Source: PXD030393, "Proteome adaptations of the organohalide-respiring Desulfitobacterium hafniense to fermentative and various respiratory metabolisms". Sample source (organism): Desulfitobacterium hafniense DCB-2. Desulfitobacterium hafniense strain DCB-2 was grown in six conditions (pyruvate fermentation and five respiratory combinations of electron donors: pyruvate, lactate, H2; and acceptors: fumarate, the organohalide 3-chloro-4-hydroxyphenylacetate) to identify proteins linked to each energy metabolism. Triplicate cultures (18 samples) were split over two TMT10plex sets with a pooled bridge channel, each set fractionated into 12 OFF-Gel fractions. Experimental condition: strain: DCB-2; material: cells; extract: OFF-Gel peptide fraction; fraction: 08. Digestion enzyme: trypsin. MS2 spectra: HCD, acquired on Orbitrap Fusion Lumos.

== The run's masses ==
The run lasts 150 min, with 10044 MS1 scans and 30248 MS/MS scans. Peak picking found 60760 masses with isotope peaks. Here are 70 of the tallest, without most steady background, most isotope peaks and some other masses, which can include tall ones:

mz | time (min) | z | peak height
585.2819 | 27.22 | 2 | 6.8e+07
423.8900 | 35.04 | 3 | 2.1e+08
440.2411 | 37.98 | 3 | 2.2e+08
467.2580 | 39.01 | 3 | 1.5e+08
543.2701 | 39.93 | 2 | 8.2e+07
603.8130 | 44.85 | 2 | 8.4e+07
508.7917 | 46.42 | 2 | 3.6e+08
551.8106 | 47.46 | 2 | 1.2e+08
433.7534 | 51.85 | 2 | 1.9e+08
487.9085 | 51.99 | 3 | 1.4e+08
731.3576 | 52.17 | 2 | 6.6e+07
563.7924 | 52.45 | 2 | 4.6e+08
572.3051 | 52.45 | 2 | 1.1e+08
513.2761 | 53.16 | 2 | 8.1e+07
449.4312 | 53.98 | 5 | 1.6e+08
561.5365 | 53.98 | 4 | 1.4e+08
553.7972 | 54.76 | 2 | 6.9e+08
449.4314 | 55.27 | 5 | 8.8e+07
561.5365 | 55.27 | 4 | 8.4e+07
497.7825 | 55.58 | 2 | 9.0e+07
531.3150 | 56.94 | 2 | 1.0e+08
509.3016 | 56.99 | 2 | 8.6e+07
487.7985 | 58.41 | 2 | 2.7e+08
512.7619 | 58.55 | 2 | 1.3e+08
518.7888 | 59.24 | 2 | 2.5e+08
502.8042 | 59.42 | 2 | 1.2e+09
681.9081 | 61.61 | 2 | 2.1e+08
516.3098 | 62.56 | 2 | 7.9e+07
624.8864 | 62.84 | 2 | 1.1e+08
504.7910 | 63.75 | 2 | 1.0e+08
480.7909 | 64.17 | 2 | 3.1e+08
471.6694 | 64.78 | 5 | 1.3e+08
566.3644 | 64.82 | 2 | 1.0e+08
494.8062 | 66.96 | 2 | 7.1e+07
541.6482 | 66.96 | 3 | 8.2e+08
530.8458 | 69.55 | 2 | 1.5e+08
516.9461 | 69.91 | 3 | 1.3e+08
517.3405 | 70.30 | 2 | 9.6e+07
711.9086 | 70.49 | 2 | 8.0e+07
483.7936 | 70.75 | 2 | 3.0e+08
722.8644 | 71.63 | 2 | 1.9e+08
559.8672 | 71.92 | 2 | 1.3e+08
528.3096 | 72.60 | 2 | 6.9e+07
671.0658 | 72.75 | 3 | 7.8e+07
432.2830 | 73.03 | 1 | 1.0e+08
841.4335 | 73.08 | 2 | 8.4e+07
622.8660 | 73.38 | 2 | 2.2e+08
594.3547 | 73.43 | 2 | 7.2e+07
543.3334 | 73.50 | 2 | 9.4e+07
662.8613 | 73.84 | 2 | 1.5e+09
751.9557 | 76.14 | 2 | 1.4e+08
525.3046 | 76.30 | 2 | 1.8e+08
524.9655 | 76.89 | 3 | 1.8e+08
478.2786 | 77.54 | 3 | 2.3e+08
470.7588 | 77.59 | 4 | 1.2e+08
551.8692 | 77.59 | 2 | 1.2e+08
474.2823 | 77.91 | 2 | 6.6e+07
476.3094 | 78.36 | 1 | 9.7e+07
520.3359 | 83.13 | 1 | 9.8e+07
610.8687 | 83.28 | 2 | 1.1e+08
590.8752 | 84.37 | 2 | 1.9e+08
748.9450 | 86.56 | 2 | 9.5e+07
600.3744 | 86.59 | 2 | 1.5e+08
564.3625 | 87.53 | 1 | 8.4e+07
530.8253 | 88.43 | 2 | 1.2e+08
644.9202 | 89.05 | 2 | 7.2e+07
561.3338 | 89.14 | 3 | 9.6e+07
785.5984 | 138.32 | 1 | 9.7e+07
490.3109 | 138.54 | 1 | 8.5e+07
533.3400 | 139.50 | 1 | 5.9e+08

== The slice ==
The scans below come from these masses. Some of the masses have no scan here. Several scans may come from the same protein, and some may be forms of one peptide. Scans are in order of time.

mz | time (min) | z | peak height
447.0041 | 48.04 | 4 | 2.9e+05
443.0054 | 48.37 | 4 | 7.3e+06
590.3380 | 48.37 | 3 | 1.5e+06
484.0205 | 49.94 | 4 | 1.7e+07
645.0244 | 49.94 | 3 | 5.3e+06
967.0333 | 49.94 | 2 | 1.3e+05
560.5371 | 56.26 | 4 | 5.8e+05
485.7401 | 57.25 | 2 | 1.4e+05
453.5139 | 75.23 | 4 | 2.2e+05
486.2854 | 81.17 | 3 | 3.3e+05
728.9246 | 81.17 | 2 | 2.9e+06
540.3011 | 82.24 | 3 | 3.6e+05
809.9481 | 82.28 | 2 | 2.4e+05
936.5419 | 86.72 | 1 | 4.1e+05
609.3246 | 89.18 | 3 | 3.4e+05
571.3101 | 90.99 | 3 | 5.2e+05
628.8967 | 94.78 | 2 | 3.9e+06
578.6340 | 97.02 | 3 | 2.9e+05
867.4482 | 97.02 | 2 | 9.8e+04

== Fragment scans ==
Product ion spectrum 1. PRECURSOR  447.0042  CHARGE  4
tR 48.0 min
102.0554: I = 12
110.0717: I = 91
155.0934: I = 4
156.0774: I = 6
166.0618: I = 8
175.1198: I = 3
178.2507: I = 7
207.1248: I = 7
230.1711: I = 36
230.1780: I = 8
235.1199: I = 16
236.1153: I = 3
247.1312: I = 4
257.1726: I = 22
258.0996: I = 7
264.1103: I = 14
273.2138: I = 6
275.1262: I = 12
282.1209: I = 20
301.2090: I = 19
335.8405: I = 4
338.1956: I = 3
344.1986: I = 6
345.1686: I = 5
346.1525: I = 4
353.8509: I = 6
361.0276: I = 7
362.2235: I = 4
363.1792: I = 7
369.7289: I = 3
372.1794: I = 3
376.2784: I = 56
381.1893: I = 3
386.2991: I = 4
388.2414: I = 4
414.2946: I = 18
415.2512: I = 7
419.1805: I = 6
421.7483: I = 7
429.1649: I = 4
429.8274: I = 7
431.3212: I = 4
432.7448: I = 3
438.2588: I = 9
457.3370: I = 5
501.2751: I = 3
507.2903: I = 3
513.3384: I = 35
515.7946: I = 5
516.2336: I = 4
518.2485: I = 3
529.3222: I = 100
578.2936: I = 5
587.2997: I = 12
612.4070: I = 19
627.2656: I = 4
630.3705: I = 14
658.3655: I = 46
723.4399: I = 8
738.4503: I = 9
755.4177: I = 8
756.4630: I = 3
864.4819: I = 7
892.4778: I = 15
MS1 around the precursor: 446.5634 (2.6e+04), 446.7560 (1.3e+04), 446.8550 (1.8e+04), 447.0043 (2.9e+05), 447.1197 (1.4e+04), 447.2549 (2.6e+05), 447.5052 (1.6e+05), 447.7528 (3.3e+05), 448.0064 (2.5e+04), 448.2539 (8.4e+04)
Annotation: 102.0554 imm. E, 110.0717 imm. H, 207.1248 internal PH-CO, 230.1711 cleaved tag, 235.1199 internal PH, 257.1726 y2++, 273.2138 a1, 282.1209 internal H[+15.9949]Q, 301.2090 b1, 344.1986 y6+++, 362.2235 y4-NH3++, 376.2784 y1, 381.1893 internal H[+15.9949]QV, 386.2991 a2, 414.2946 b2, 419.1805 internal HH[+15.9949]Q, 513.3384 y2, 515.7946 y6++, 516.2336 internal PHH[+15.9949]Q, 518.2485 internal HH[+15.9949]QV, 529.3222 b3, 578.2936 b8-H2O++, 587.2997 b8++, 612.4070 y3, 630.3705 a4, 658.3655 b4, 723.4399 y4-NH3, 755.4177 b5, 864.4819 a6, 892.4778 b6
Likeliest peptide: [+229.1629]-ALDEPHH[+15.9949]QVHK[+229.1629]
Certainty: tentative

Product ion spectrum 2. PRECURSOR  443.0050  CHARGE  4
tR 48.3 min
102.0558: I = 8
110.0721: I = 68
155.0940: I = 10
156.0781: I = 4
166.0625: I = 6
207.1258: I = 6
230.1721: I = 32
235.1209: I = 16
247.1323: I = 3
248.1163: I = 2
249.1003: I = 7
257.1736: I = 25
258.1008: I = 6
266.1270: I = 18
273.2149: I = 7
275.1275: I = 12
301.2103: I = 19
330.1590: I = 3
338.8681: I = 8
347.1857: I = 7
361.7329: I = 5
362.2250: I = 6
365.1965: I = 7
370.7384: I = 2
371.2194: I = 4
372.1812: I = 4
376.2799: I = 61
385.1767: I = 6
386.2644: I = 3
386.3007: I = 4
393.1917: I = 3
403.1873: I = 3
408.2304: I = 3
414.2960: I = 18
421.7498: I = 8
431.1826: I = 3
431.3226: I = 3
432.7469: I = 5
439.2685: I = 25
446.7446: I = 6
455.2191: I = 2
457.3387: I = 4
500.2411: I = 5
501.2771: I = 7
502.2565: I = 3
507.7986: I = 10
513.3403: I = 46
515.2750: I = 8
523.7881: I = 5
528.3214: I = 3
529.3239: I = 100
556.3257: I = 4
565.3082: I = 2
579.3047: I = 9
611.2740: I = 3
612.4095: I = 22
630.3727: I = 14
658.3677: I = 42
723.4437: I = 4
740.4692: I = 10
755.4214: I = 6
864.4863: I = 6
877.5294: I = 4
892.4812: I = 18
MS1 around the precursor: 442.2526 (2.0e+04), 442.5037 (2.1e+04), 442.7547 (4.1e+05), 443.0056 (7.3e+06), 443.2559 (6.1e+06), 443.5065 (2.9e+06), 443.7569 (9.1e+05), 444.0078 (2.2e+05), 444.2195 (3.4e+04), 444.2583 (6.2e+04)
Annotation: 102.0558 imm. E, 110.0721 imm. H, 207.1258 internal PH-CO, 230.1721 cleaved tag, 235.1209 internal PH, 247.1323 internal HH-CO, 257.1736 y2++, 266.1270 internal HQ, 273.2149 a1, 275.1275 internal HH, 301.2103 b1, 338.8681 y6+++, 362.2250 y4-NH3++, 365.1965 internal HQV, 370.7384 y4++, 371.2194 y7+++, 372.1812 internal PHH, 376.2799 y1, 386.3007 a2, 403.1873 internal HHQ, 414.2960 b2, 439.2685 y5++, 446.7446 b6++, 455.2191 internal LDEP, 500.2411 internal PHHQ, 502.2565 internal HHQV, 507.7986 y6++, 513.3403 y2, 515.2750 b7++, 529.3239 b3, 556.3257 y7++, 579.3047 b8++, 612.4095 y3, 630.3727 a4, 658.3677 b4, 723.4437 y4-NH3, 740.4692 y4, 755.4214 b5, 864.4863 a6, 877.5294 y5, 892.4812 b6
Likeliest peptide: [+229.1629]-ALDEPHHQVHK[+229.1629]
Certainty: firm

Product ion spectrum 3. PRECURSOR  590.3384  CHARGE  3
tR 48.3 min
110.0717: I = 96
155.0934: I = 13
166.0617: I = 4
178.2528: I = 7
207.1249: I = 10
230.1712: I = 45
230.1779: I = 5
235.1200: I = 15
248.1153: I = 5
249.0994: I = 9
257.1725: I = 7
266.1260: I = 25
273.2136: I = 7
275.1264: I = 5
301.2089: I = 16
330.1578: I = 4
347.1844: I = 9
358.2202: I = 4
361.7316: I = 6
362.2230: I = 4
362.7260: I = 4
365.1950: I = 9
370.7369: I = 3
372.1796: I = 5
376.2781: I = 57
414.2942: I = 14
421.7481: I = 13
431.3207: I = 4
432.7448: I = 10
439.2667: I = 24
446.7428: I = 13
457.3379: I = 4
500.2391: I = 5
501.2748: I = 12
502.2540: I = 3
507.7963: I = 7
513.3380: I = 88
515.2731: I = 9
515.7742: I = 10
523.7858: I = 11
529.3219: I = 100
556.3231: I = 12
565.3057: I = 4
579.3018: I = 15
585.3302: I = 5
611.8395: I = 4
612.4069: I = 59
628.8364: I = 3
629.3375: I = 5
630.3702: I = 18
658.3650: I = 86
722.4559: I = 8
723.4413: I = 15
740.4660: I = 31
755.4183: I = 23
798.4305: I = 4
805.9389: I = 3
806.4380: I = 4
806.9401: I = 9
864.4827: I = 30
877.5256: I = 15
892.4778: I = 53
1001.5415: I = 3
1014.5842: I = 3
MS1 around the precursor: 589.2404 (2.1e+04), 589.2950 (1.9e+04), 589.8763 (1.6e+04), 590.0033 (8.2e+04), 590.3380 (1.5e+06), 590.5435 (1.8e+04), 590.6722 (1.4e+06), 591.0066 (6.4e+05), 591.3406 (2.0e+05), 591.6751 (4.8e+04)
Same neutral mass as scan 2, at another charge and at about the same time. Recurring here: that scan's y2++, y3, y4, y4++, y5, y5++, y6++ and y7++.
Annotation: 110.0717 imm. H, 207.1249 internal PH-CO, 230.1712 cleaved tag, 235.1200 internal PH, 257.1725 y2++, 266.1260 internal HQ, 273.2136 a1, 275.1264 internal HH, 301.2089 b1, 362.2230 y4-NH3++, 365.1950 internal HQV, 370.7369 y4++, 372.1796 internal PHH, 376.2781 y1, 414.2942 b2, 439.2667 y5++, 446.7428 b6++, 500.2391 internal PHHQ, 502.2540 internal HHQV, 507.7963 y6++, 513.3380 y2, 515.2731 b7++, 515.7742 b7++ isotope, 529.3219 b3, 556.3231 y7++, 579.3018 b8++, 611.8395 y8-H2O++, 612.4069 y3, 628.8364 b9++, 630.3702 a4, 658.3650 b4, 722.4559 y4-H2O, 723.4413 y4-NH3, 740.4660 y4, 755.4183 b5, 864.4827 a6, 877.5256 y5, 892.4778 b6, 1014.5842 y6
Likeliest peptide: [+229.1629]-ALDEPHHQVHK[+229.1629]
Certainty: firm

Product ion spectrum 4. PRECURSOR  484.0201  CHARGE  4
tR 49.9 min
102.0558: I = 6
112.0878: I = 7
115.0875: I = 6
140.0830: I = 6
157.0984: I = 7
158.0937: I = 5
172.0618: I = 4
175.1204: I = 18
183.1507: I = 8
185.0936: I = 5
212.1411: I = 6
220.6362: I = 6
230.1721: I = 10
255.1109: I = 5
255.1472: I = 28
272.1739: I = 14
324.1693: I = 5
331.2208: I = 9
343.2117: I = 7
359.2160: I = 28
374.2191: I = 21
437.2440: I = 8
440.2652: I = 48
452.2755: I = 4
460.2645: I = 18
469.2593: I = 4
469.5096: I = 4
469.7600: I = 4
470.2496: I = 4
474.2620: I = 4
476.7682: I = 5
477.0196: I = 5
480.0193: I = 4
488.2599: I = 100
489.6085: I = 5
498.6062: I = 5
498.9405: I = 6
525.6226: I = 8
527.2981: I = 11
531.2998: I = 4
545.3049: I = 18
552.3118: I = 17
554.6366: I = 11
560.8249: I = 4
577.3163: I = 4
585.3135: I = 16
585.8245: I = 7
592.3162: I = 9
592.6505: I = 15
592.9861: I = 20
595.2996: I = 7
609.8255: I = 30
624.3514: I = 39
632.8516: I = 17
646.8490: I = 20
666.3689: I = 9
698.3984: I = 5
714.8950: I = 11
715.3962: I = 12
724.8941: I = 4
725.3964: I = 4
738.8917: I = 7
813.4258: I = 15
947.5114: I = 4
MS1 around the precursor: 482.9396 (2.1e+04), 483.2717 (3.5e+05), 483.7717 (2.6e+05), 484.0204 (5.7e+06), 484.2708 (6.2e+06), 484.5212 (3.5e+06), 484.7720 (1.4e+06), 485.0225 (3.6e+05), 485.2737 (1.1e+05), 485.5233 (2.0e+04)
Annotation: 102.0558 imm. E, 112.0878 imm. R-NH3, 157.0984 internal PS-CO, 158.0937 y1-NH3, 175.1204 y1, 185.0936 internal PS, 220.6362 y4++, 230.1721 cleaved tag, 255.1472 y2-NH3, 272.1739 y2, 331.2208 a1, 343.2117 y3, 359.2160 b1, 374.2191 y10+++, 437.2440 b9+++, 440.2652 y4, 460.2645 a2, 470.2496 b2-H2O, 474.2620 y9-NH3++, 488.2599 b2, 498.6062 b11+++, 498.9405 b11+++ isotope, 525.6226 y14+++, 527.2981 y5, 552.3118 y10-NH3++, 554.6366 b13+++, 560.8249 y10++, 577.3163 b8++, 585.3135 b3, 609.8255 y11-NH3++, 624.3514 y6, 646.8490 b9-NH3++, 666.3689 y12-NH3++, 698.3984 b4, 714.8950 y13-NH3++, 715.3962 y13-NH3++ isotope, 738.8917 b11-NH3++, 813.4258 b5, 947.5114 y9-NH3
Likeliest peptide: [+229.1629]-EEPIDRPSRPSPAPR
Certainty: firm

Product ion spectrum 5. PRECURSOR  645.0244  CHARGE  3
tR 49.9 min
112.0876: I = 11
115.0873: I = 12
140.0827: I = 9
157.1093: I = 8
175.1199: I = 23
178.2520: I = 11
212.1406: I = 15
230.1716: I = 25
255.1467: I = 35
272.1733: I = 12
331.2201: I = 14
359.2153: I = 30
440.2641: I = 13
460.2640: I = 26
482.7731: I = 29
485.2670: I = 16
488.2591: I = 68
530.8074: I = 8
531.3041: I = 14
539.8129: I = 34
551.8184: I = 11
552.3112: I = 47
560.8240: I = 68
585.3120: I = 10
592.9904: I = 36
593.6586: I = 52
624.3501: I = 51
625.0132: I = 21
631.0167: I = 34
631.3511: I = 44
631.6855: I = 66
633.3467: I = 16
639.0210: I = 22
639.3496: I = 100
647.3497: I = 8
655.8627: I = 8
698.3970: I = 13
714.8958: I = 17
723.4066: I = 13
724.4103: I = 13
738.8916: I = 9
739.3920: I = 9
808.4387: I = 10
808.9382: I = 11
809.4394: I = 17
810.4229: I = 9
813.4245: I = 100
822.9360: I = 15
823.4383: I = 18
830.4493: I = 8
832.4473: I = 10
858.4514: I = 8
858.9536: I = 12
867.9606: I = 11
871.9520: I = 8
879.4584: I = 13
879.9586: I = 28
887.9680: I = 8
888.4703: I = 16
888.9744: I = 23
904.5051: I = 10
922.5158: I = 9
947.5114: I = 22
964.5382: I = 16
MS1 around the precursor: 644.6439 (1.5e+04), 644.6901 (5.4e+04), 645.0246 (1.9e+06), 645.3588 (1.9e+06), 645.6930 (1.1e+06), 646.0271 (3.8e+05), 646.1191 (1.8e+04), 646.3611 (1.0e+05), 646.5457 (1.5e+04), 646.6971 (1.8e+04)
The same neutral mass as scan 4, at another charge and at about the same time. The peaks in common include scan 4's b3, b4, b5, y1, y2, y4, y6 and y10++.
Annotation: 112.0876 imm. R-NH3, 157.1093 y1-H2O, 175.1199 y1, 230.1716 cleaved tag, 255.1467 y2-NH3, 272.1733 y2, 331.2201 a1, 359.2153 b1, 440.2641 y4, 460.2640 a2, 482.7731 y9++, 485.2670 b6++, 488.2591 b2, 551.8184 y10-H2O++, 552.3112 y10-NH3++, 560.8240 y10++, 585.3120 b3, 624.3501 y6, 639.0210 precursor-H2O+++, 639.3496 precursor-NH3+++, 698.3970 b4, 714.8958 y13-NH3++, 723.4066 y13++, 738.8916 b11-NH3++, 739.3920 b11-NH3++ isotope, 813.4245 b5, 822.9360 b13-NH3++, 823.4383 b13-NH3++ isotope, 947.5114 y9-NH3, 964.5382 y9
Likeliest peptide: [+229.1629]-EEPIDRPSRPSPAPR
Certainty: firm

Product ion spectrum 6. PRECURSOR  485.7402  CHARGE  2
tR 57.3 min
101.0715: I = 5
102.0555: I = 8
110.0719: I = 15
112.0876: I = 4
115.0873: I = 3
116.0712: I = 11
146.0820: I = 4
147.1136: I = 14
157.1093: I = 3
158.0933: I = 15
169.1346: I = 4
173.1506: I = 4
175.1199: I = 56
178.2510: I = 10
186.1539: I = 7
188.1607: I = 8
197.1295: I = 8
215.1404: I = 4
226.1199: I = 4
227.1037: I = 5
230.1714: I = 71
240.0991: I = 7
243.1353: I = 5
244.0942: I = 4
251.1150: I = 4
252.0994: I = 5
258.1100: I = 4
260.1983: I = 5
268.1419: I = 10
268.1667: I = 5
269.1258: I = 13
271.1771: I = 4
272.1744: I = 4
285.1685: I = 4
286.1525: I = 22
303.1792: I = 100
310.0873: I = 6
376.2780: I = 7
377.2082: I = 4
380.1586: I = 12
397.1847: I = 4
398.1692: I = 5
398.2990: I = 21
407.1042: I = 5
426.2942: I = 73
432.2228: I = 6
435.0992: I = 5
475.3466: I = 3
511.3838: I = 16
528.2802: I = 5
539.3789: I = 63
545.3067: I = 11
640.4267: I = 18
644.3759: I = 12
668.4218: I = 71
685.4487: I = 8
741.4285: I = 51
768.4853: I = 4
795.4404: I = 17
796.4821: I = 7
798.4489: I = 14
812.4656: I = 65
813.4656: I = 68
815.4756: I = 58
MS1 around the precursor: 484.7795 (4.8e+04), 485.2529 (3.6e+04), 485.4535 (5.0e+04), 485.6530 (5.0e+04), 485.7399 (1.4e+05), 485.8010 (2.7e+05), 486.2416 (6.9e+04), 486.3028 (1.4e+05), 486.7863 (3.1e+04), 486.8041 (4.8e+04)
Annotation: none
Likeliest peptide: unidentified

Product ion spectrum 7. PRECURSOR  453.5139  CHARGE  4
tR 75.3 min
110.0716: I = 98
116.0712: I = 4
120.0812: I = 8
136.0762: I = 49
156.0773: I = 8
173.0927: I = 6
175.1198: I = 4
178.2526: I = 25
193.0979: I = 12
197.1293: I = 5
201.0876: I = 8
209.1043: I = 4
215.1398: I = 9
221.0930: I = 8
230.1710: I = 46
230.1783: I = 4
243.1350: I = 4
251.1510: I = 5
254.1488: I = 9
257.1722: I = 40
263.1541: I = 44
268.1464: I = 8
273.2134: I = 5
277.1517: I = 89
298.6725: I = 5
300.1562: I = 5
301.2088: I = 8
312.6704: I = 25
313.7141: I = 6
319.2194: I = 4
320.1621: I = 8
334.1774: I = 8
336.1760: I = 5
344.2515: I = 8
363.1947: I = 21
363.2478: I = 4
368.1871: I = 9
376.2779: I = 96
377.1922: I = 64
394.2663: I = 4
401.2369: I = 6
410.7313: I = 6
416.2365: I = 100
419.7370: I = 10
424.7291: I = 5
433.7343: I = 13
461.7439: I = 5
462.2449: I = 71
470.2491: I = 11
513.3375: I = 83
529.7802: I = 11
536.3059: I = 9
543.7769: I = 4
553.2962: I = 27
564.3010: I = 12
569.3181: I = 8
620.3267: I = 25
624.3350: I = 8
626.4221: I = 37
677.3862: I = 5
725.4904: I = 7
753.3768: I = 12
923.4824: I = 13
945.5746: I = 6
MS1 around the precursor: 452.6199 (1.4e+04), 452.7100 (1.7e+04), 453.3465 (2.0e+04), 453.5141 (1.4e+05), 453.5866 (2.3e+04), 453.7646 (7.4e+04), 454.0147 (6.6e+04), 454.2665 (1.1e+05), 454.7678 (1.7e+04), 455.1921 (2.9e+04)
Annotation: 110.0716 imm. H, 136.0762 imm. Y, 173.0927 internal AE-CO, 193.0979 internal GY-CO, 201.0876 internal AE, 209.1043 internal HA, 215.1398 internal EI-CO, 221.0930 internal GY, 230.1710 cleaved tag, 243.1350 internal EI, 251.1510 internal LH, 257.1722 y2++, 268.1464 b3-H2O++, 273.2134 a1, 277.1517 b3++, 300.1562 internal EIG, 301.2088 b1, 312.6704 b4++, 313.7141 y3++, 320.1621 internal GYV, 334.1774 internal IGY, 363.2478 y4++, 368.1871 b5-H2O++, 376.2779 y1, 377.1922 b5++, 416.2365 b2, 424.7291 b6-H2O++, 433.7343 b6++, 462.2449 b7++, 513.3375 y2, 543.7769 b8++, 553.2962 b3, 624.3350 b4, 626.4221 y3, 725.4904 y4, 753.3768 b5, 923.4824 b7, 945.5746 y6
Likeliest peptide: [+229.1629]-AN[+0.9840]HAEIGYVLHK[+229.1629]
Certainty: firm

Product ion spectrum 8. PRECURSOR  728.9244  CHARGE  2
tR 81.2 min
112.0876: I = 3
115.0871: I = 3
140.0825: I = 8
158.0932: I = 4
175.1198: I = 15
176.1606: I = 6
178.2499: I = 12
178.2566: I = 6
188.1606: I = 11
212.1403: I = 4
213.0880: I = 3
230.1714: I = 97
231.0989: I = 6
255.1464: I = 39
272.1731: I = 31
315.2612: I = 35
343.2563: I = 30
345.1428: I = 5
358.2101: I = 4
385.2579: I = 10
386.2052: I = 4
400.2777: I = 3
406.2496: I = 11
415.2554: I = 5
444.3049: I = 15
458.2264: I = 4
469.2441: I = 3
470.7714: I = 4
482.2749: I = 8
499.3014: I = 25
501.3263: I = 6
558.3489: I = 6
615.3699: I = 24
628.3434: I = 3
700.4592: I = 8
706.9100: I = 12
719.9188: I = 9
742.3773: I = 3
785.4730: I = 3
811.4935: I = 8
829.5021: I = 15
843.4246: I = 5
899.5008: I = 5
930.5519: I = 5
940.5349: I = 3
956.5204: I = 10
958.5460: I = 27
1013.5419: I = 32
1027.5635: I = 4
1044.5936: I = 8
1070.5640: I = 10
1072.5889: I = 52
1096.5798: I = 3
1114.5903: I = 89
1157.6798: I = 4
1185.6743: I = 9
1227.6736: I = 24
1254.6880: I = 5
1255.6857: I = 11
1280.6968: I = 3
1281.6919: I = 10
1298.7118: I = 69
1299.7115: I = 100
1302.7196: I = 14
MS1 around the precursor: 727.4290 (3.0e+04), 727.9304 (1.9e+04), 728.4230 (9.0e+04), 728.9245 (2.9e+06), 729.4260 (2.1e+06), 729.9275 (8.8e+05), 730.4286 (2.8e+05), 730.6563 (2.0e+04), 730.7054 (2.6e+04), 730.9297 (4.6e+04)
Annotation: 112.0876 imm. R-NH3, 158.0932 y1-NH3, 175.1198 y1, 213.0880 internal TE-H2O, 230.1714 cleaved tag, 231.0989 internal TE, 255.1464 y2-NH3, 272.1731 y2, 315.2612 a1, 343.2563 b1, 345.1428 internal TEN, 385.2579 y3, 444.3049 b2, 458.2264 internal LTEN, 482.2749 y4-NH3, 499.3014 y4, 501.3263 b3, 558.3489 b4, 615.3699 b5, 628.3434 y5, 719.9188 precursor-H2O++, 811.4935 b7-H2O, 829.5021 b7, 899.5008 y8, 930.5519 a8, 940.5349 b8-H2O, 956.5204 y9, 958.5460 b8, 1013.5419 y10, 1044.5936 a9, 1072.5889 b9, 1096.5798 y11-H2O, 1114.5903 y11, 1157.6798 a10, 1185.6743 b10
Likeliest peptide: [+229.1629]-ITGGGLTENIPR
Certainty: firm

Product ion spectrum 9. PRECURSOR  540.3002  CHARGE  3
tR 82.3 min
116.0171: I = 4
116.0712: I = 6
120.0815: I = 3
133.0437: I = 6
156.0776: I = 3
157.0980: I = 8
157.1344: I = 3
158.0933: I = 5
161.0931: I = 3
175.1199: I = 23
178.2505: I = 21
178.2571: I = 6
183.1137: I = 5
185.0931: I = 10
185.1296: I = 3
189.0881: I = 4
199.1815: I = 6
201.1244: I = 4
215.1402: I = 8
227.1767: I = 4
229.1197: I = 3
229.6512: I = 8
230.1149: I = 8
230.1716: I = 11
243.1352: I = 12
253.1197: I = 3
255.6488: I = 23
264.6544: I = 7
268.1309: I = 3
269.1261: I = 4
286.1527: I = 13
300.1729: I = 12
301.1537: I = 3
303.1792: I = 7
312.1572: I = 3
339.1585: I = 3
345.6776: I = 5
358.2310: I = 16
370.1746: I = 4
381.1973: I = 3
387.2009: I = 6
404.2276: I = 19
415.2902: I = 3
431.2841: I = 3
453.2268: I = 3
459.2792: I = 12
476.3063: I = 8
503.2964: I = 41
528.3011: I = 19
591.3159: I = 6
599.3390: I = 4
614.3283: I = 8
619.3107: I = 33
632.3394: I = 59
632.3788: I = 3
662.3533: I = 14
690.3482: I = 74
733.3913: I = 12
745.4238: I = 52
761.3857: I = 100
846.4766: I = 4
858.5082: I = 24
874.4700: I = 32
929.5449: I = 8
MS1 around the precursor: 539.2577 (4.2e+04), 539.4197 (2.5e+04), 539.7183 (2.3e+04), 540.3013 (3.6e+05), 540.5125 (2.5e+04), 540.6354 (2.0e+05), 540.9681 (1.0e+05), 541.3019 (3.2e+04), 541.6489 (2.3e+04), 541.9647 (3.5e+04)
Annotation: 133.0437 imm. C(cam), 157.1344 internal AL-CO, 158.0933 y1-NH3, 175.1199 y1, 183.1137 internal VT-H2O, 185.1296 internal AL, 199.1815 internal LL-CO, 201.1244 internal VT, 215.1402 internal LE-CO, 227.1767 internal LL, 229.1197 internal EV, 230.1149 internal TQ, 230.1716 cleaved tag, 243.1352 internal LE, 286.1527 y2-NH3, 303.1792 y2, 358.2310 b1, 387.2009 y3-NH3, 404.2276 y3, 431.2841 a2, 459.2792 b2, 503.2964 y4, 591.3159 a3, 614.3283 y5-H2O, 619.3107 b3, 632.3394 y5, 662.3533 a4, 690.3482 b4, 733.3913 a5, 745.4238 y6, 761.3857 b5, 846.4766 a6, 858.5082 y7, 874.4700 b6, 929.5449 y8
Likeliest peptide: [+229.1629]-QTC[+57.0215]AALLEVTQR
Certainty: firm

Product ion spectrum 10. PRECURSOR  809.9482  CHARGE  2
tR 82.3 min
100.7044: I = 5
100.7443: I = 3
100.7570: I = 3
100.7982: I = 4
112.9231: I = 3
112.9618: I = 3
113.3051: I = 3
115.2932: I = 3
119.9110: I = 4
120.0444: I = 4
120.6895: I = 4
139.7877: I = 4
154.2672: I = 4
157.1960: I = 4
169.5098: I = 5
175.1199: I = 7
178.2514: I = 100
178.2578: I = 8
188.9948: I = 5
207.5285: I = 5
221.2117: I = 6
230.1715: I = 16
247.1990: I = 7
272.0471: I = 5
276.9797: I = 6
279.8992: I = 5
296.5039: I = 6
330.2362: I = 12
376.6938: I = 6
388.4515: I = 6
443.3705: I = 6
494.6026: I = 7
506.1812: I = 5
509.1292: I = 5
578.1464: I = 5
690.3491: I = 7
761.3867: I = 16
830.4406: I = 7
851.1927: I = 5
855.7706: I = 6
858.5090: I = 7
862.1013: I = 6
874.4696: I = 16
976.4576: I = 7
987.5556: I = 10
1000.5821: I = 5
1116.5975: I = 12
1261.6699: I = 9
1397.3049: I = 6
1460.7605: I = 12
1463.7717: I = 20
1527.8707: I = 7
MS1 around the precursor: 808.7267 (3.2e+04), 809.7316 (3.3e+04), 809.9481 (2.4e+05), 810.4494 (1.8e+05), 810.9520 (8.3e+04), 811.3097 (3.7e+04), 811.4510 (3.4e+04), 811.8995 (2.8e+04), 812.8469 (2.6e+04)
Same neutral mass as scan 9, at another charge and at about the same time. Shared peaks include scan 9's b4, b5, b6, y1 and y7.
Annotation: 175.1199 y1, 230.1715 cleaved tag, 330.2362 a1, 690.3491 b4, 761.3867 b5, 858.5090 y7, 874.4696 b6, 987.5556 b7, 1000.5821 y9, 1116.5975 b8, 1261.6699 y11
Likeliest peptide: [+229.1629]-QTC[+57.0215]AALLEVTQR
Certainty: firm

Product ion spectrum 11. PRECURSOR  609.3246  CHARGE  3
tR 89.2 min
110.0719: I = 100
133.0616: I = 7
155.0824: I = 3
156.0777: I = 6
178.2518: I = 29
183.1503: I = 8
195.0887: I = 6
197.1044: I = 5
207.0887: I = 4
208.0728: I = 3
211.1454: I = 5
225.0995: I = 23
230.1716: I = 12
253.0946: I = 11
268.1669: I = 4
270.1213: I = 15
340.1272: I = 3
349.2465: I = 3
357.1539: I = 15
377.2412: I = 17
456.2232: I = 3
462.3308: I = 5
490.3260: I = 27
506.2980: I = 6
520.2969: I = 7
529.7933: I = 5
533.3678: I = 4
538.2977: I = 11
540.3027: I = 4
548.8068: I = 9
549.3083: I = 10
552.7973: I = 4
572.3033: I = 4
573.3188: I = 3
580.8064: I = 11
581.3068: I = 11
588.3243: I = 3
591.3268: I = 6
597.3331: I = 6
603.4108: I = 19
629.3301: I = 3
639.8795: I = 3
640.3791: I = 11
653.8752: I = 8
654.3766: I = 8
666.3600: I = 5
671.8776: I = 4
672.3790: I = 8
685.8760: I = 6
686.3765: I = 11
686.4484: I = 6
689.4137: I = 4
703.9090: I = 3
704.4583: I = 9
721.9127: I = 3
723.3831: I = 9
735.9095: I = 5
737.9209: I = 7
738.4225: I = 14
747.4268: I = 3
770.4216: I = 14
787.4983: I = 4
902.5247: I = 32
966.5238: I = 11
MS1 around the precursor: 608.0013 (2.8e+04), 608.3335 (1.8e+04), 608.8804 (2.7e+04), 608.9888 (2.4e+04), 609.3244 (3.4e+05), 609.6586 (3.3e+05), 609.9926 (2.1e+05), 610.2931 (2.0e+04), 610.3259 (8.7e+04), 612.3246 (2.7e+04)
Annotation: 110.0719 imm. H, 133.0616 y1, 155.0824 internal GP, 183.1503 internal PL-CO, 195.0887 internal HG, 197.1044 internal SH-CO, 207.0887 internal SH-H2O, 211.1454 internal PL, 225.0995 internal SH, 230.1716 cleaved tag, 253.0946 y2-NH3, 268.1669 internal GPL, 270.1213 y2, 340.1272 y3-NH3, 349.2465 a1, 357.1539 y3, 377.2412 b1, 456.2232 y4, 462.3308 a2, 490.3260 b2, 580.8064 b8++, 581.3068 b8++ isotope, 603.4108 b3, 629.3301 b9++, 666.3600 y6, 685.8760 b10++, 686.4484 b4-H2O, 704.4583 b4, 723.3831 y7, 787.4983 b5-CH4SO, 902.5247 b6-CH4SO, 966.5238 b6
Likeliest peptide: [+229.1629]-FLLTM[+15.9949]DHGPLVSHN
Certainty: firm

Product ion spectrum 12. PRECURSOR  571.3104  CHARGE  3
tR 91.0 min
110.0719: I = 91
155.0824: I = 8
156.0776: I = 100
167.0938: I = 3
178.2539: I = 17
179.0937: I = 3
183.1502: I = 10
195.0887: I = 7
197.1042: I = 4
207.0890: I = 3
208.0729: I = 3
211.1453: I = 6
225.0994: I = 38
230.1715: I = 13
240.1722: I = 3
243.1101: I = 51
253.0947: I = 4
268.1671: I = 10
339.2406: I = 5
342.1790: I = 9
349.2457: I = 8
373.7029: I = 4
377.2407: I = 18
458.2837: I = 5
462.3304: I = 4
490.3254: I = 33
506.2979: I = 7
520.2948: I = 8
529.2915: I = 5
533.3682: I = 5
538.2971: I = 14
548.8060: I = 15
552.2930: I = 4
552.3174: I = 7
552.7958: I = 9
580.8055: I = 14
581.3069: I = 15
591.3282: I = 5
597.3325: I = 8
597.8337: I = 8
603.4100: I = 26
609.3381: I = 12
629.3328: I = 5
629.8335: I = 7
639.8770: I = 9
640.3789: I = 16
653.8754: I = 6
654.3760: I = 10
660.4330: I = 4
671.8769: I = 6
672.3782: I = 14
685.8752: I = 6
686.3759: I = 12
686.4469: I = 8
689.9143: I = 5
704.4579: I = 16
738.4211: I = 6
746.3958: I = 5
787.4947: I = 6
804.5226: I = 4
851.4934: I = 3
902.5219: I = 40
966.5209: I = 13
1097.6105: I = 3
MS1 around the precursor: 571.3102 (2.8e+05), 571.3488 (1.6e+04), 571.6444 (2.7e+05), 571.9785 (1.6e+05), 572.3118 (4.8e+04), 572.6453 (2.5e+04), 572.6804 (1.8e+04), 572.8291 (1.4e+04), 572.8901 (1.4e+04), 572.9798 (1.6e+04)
Against scan 11, this peptide measures about 114.04 Da lighter. Shared peaks include scan 11's b1, b2, b3, b4, b6, b8++, b9++ and b10++. Shifted by that mass: that scan's y2 to 156.0776 (y1 here), y3 to 243.1101 (y2 here), y4 to 342.1790 (y3 here), y6 to 552.3174 (y5 here), y7 to 609.3381 (y6 here).
Annotation: 110.0719 imm. H, 155.0824 internal GP, 156.0776 y1, 167.0938 internal HG-CO, 183.1502 internal PL-CO, 195.0887 internal HG, 211.1453 internal PL, 225.0994 y2-H2O, 230.1715 cleaved tag, 243.1101 y2, 253.0947 internal DH, 268.1671 internal GPL, 342.1790 y3, 349.2457 a1, 373.7029 y7++, 377.2407 b1, 462.3304 a2, 490.3254 b2, 552.2930 b7++, 552.3174 y5, 580.8055 b8++, 581.3069 b8++ isotope, 591.3282 y6-H2O, 603.4100 b3, 609.3381 y6, 629.3328 b9++, 629.8335 b9++ isotope, 685.8752 b10++, 686.4469 b4-H2O, 704.4579 b4, 746.3958 y7, 787.4947 b5-CH4SO, 851.4934 b5, 902.5219 b6-CH4SO, 966.5209 b6
Likeliest peptide: [+229.1629]-FLLTM[+15.9949]DHGPLVSH
Certainty: firm

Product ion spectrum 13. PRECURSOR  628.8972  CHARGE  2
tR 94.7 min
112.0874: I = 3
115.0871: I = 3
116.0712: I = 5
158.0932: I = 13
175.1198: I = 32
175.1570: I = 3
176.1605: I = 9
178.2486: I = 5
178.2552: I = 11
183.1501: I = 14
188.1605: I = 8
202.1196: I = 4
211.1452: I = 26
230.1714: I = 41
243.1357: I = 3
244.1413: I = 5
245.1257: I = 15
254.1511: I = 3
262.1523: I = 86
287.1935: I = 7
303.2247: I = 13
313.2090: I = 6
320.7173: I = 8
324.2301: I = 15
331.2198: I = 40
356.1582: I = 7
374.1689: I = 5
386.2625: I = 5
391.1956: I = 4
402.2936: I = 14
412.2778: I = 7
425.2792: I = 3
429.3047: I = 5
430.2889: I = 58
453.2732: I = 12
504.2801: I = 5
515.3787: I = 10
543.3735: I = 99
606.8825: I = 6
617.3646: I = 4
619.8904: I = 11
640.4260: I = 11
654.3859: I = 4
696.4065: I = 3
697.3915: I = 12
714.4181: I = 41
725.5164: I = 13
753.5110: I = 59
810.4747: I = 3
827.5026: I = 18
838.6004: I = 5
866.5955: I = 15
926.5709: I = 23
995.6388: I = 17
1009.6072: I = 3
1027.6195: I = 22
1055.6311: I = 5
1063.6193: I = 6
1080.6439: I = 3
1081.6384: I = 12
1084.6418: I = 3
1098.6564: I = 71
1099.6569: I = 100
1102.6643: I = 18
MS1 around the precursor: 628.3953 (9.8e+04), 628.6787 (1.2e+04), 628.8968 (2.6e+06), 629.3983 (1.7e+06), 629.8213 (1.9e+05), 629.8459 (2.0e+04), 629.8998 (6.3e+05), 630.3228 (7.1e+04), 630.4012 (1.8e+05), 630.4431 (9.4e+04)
Annotation: 112.0874 imm. R-NH3, 158.0932 y1-NH3, 175.1198 y1, 183.1501 internal LP-CO, 211.1452 internal LP, 230.1714 cleaved tag, 243.1357 internal IE, 244.1413 y2-H2O, 245.1257 y2-NH3, 262.1523 y2, 303.2247 a1, 324.2301 internal LPL, 331.2198 b1, 374.1689 y3-NH3, 391.1956 y3, 402.2936 a2, 412.2778 b2-H2O, 430.2889 b2, 453.2732 internal PLIE, 504.2801 y4, 515.3787 a3, 543.3735 b3, 617.3646 y5, 619.8904 precursor-H2O++, 640.4260 b4, 696.4065 y6-H2O, 697.3915 y6-NH3, 714.4181 y6, 725.5164 a5, 753.5110 b5, 810.4747 y7-NH3, 827.5026 y7, 838.6004 a6, 866.5955 b6, 926.5709 y8, 995.6388 b7
Likeliest peptide: [+229.1629]-TVLPLIESR
Certainty: firm

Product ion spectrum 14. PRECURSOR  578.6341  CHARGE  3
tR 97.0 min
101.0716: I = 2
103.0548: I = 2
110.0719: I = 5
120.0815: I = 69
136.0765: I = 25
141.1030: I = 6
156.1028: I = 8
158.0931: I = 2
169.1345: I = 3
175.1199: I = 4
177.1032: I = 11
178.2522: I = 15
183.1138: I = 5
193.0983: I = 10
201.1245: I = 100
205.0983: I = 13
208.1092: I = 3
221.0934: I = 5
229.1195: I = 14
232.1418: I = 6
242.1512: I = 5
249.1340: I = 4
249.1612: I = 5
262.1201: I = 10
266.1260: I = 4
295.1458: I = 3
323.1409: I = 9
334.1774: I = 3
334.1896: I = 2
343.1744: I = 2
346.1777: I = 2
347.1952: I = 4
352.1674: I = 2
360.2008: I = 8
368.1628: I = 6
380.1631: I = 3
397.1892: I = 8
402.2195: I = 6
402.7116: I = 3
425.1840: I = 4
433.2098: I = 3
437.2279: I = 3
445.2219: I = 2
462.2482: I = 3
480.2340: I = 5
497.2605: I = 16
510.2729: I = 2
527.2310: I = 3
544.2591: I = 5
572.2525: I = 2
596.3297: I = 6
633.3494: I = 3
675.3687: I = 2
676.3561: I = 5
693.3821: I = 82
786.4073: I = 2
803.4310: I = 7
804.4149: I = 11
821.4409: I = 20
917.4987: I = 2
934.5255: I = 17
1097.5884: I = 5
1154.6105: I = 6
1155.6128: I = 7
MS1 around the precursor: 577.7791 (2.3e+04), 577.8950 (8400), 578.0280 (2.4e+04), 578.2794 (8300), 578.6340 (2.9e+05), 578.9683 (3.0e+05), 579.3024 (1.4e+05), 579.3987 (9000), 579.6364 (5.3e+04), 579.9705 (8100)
Annotation: 101.0716 imm. Q, 110.0719 imm. H, 120.0815 imm. F, 136.0765 imm. Y, 158.0931 y1-NH3, 175.1199 y1, 177.1032 internal FG-CO, 193.0983 internal GY-CO, 201.1245 a2, 205.0983 internal FG, 221.0934 internal GY, 229.1195 b2, 232.1418 y2, 242.1512 internal IQ, 249.1340 y4++, 262.1201 internal GFG, 266.1260 internal HQ, 334.1774 internal GYI, 334.1896 internal PVH, 343.1744 y3-NH3, 347.1952 y6++, 352.1674 internal FGF, 360.2008 y3, 368.1628 internal FGY, 402.7116 y7-NH3++, 425.1840 internal GFGY, 433.2098 b4, 462.2482 internal QPVH, 480.2340 y4-NH3, 497.2605 y4, 596.3297 y5, 676.3561 y6-NH3, 693.3821 y6, 804.4149 y7-NH3, 821.4409 y7, 917.4987 y8-NH3, 934.5255 y8, 1097.5884 y9, 1154.6105 y10, 1155.6128 y10 isotope
Likeliest peptide: DIFGFGYIQPVHQGR
Certainty: firm

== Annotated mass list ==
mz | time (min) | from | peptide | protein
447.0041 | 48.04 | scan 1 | [+229.1629]-ALDEPHH[+15.9949]QVHK[+229.1629] (uncertain) | Methyl-accepting chemotaxis sensory transducer (B8FVN3), if the peptide is right
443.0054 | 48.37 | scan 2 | [+229.1629]-ALDEPHHQVHK[+229.1629] | Methyl-accepting chemotaxis sensory transducer (B8FVN3)
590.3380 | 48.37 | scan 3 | [+229.1629]-ALDEPHHQVHK[+229.1629] | Methyl-accepting chemotaxis sensory transducer (B8FVN3)
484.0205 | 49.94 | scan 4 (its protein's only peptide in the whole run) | [+229.1629]-EEPIDRPSRPSPAPR | Uncharacterized protein (B8FYJ8) (rests on one peptide)
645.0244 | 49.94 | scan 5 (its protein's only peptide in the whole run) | [+229.1629]-EEPIDRPSRPSPAPR | Uncharacterized protein (B8FYJ8) (rests on one peptide)
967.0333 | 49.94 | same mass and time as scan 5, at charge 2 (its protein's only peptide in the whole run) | [+229.1629]-EEPIDRPSRPSPAPR | Uncharacterized protein (B8FYJ8) (rests on one peptide)
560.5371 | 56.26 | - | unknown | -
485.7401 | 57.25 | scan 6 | unknown | -
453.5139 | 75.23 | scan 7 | [+229.1629]-AN[+0.9840]HAEIGYVLHK[+229.1629] | GCN5-related N-acetyltransferase (B8FS21)
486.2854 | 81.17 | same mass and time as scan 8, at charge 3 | [+229.1629]-ITGGGLTENIPR | purM
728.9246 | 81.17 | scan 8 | [+229.1629]-ITGGGLTENIPR | purM
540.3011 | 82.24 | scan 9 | [+229.1629]-QTC[+57.0215]AALLEVTQR | Radical SAM domain protein (B8G0A3)
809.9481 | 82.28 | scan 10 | [+229.1629]-QTC[+57.0215]AALLEVTQR | Radical SAM domain protein (B8G0A3)
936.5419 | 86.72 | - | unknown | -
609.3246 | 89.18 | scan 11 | [+229.1629]-FLLTM[+15.9949]DHGPLVSHN | ATPase (B8FVQ3)
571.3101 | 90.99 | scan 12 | [+229.1629]-FLLTM[+15.9949]DHGPLVSH | ATPase (B8FVQ3)
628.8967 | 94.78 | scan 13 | [+229.1629]-TVLPLIESR | purM
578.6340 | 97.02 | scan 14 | DIFGFGYIQPVHQGR | tnaA
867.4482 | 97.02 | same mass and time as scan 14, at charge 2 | DIFGFGYIQPVHQGR | tnaA

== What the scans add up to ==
- Scans 8 and 13: 2 peptides of Phosphoribosylformylglycinamidine cyclo-ligase (purM, B8FP03). These scans cover residues 228-236 and 244-255 of its 339 residues.
- Scans 11 and 12: 2 peptides of ATPase (Dhaf_4450, B8FVQ3). These scans cover residues 372-385 of its 398 residues.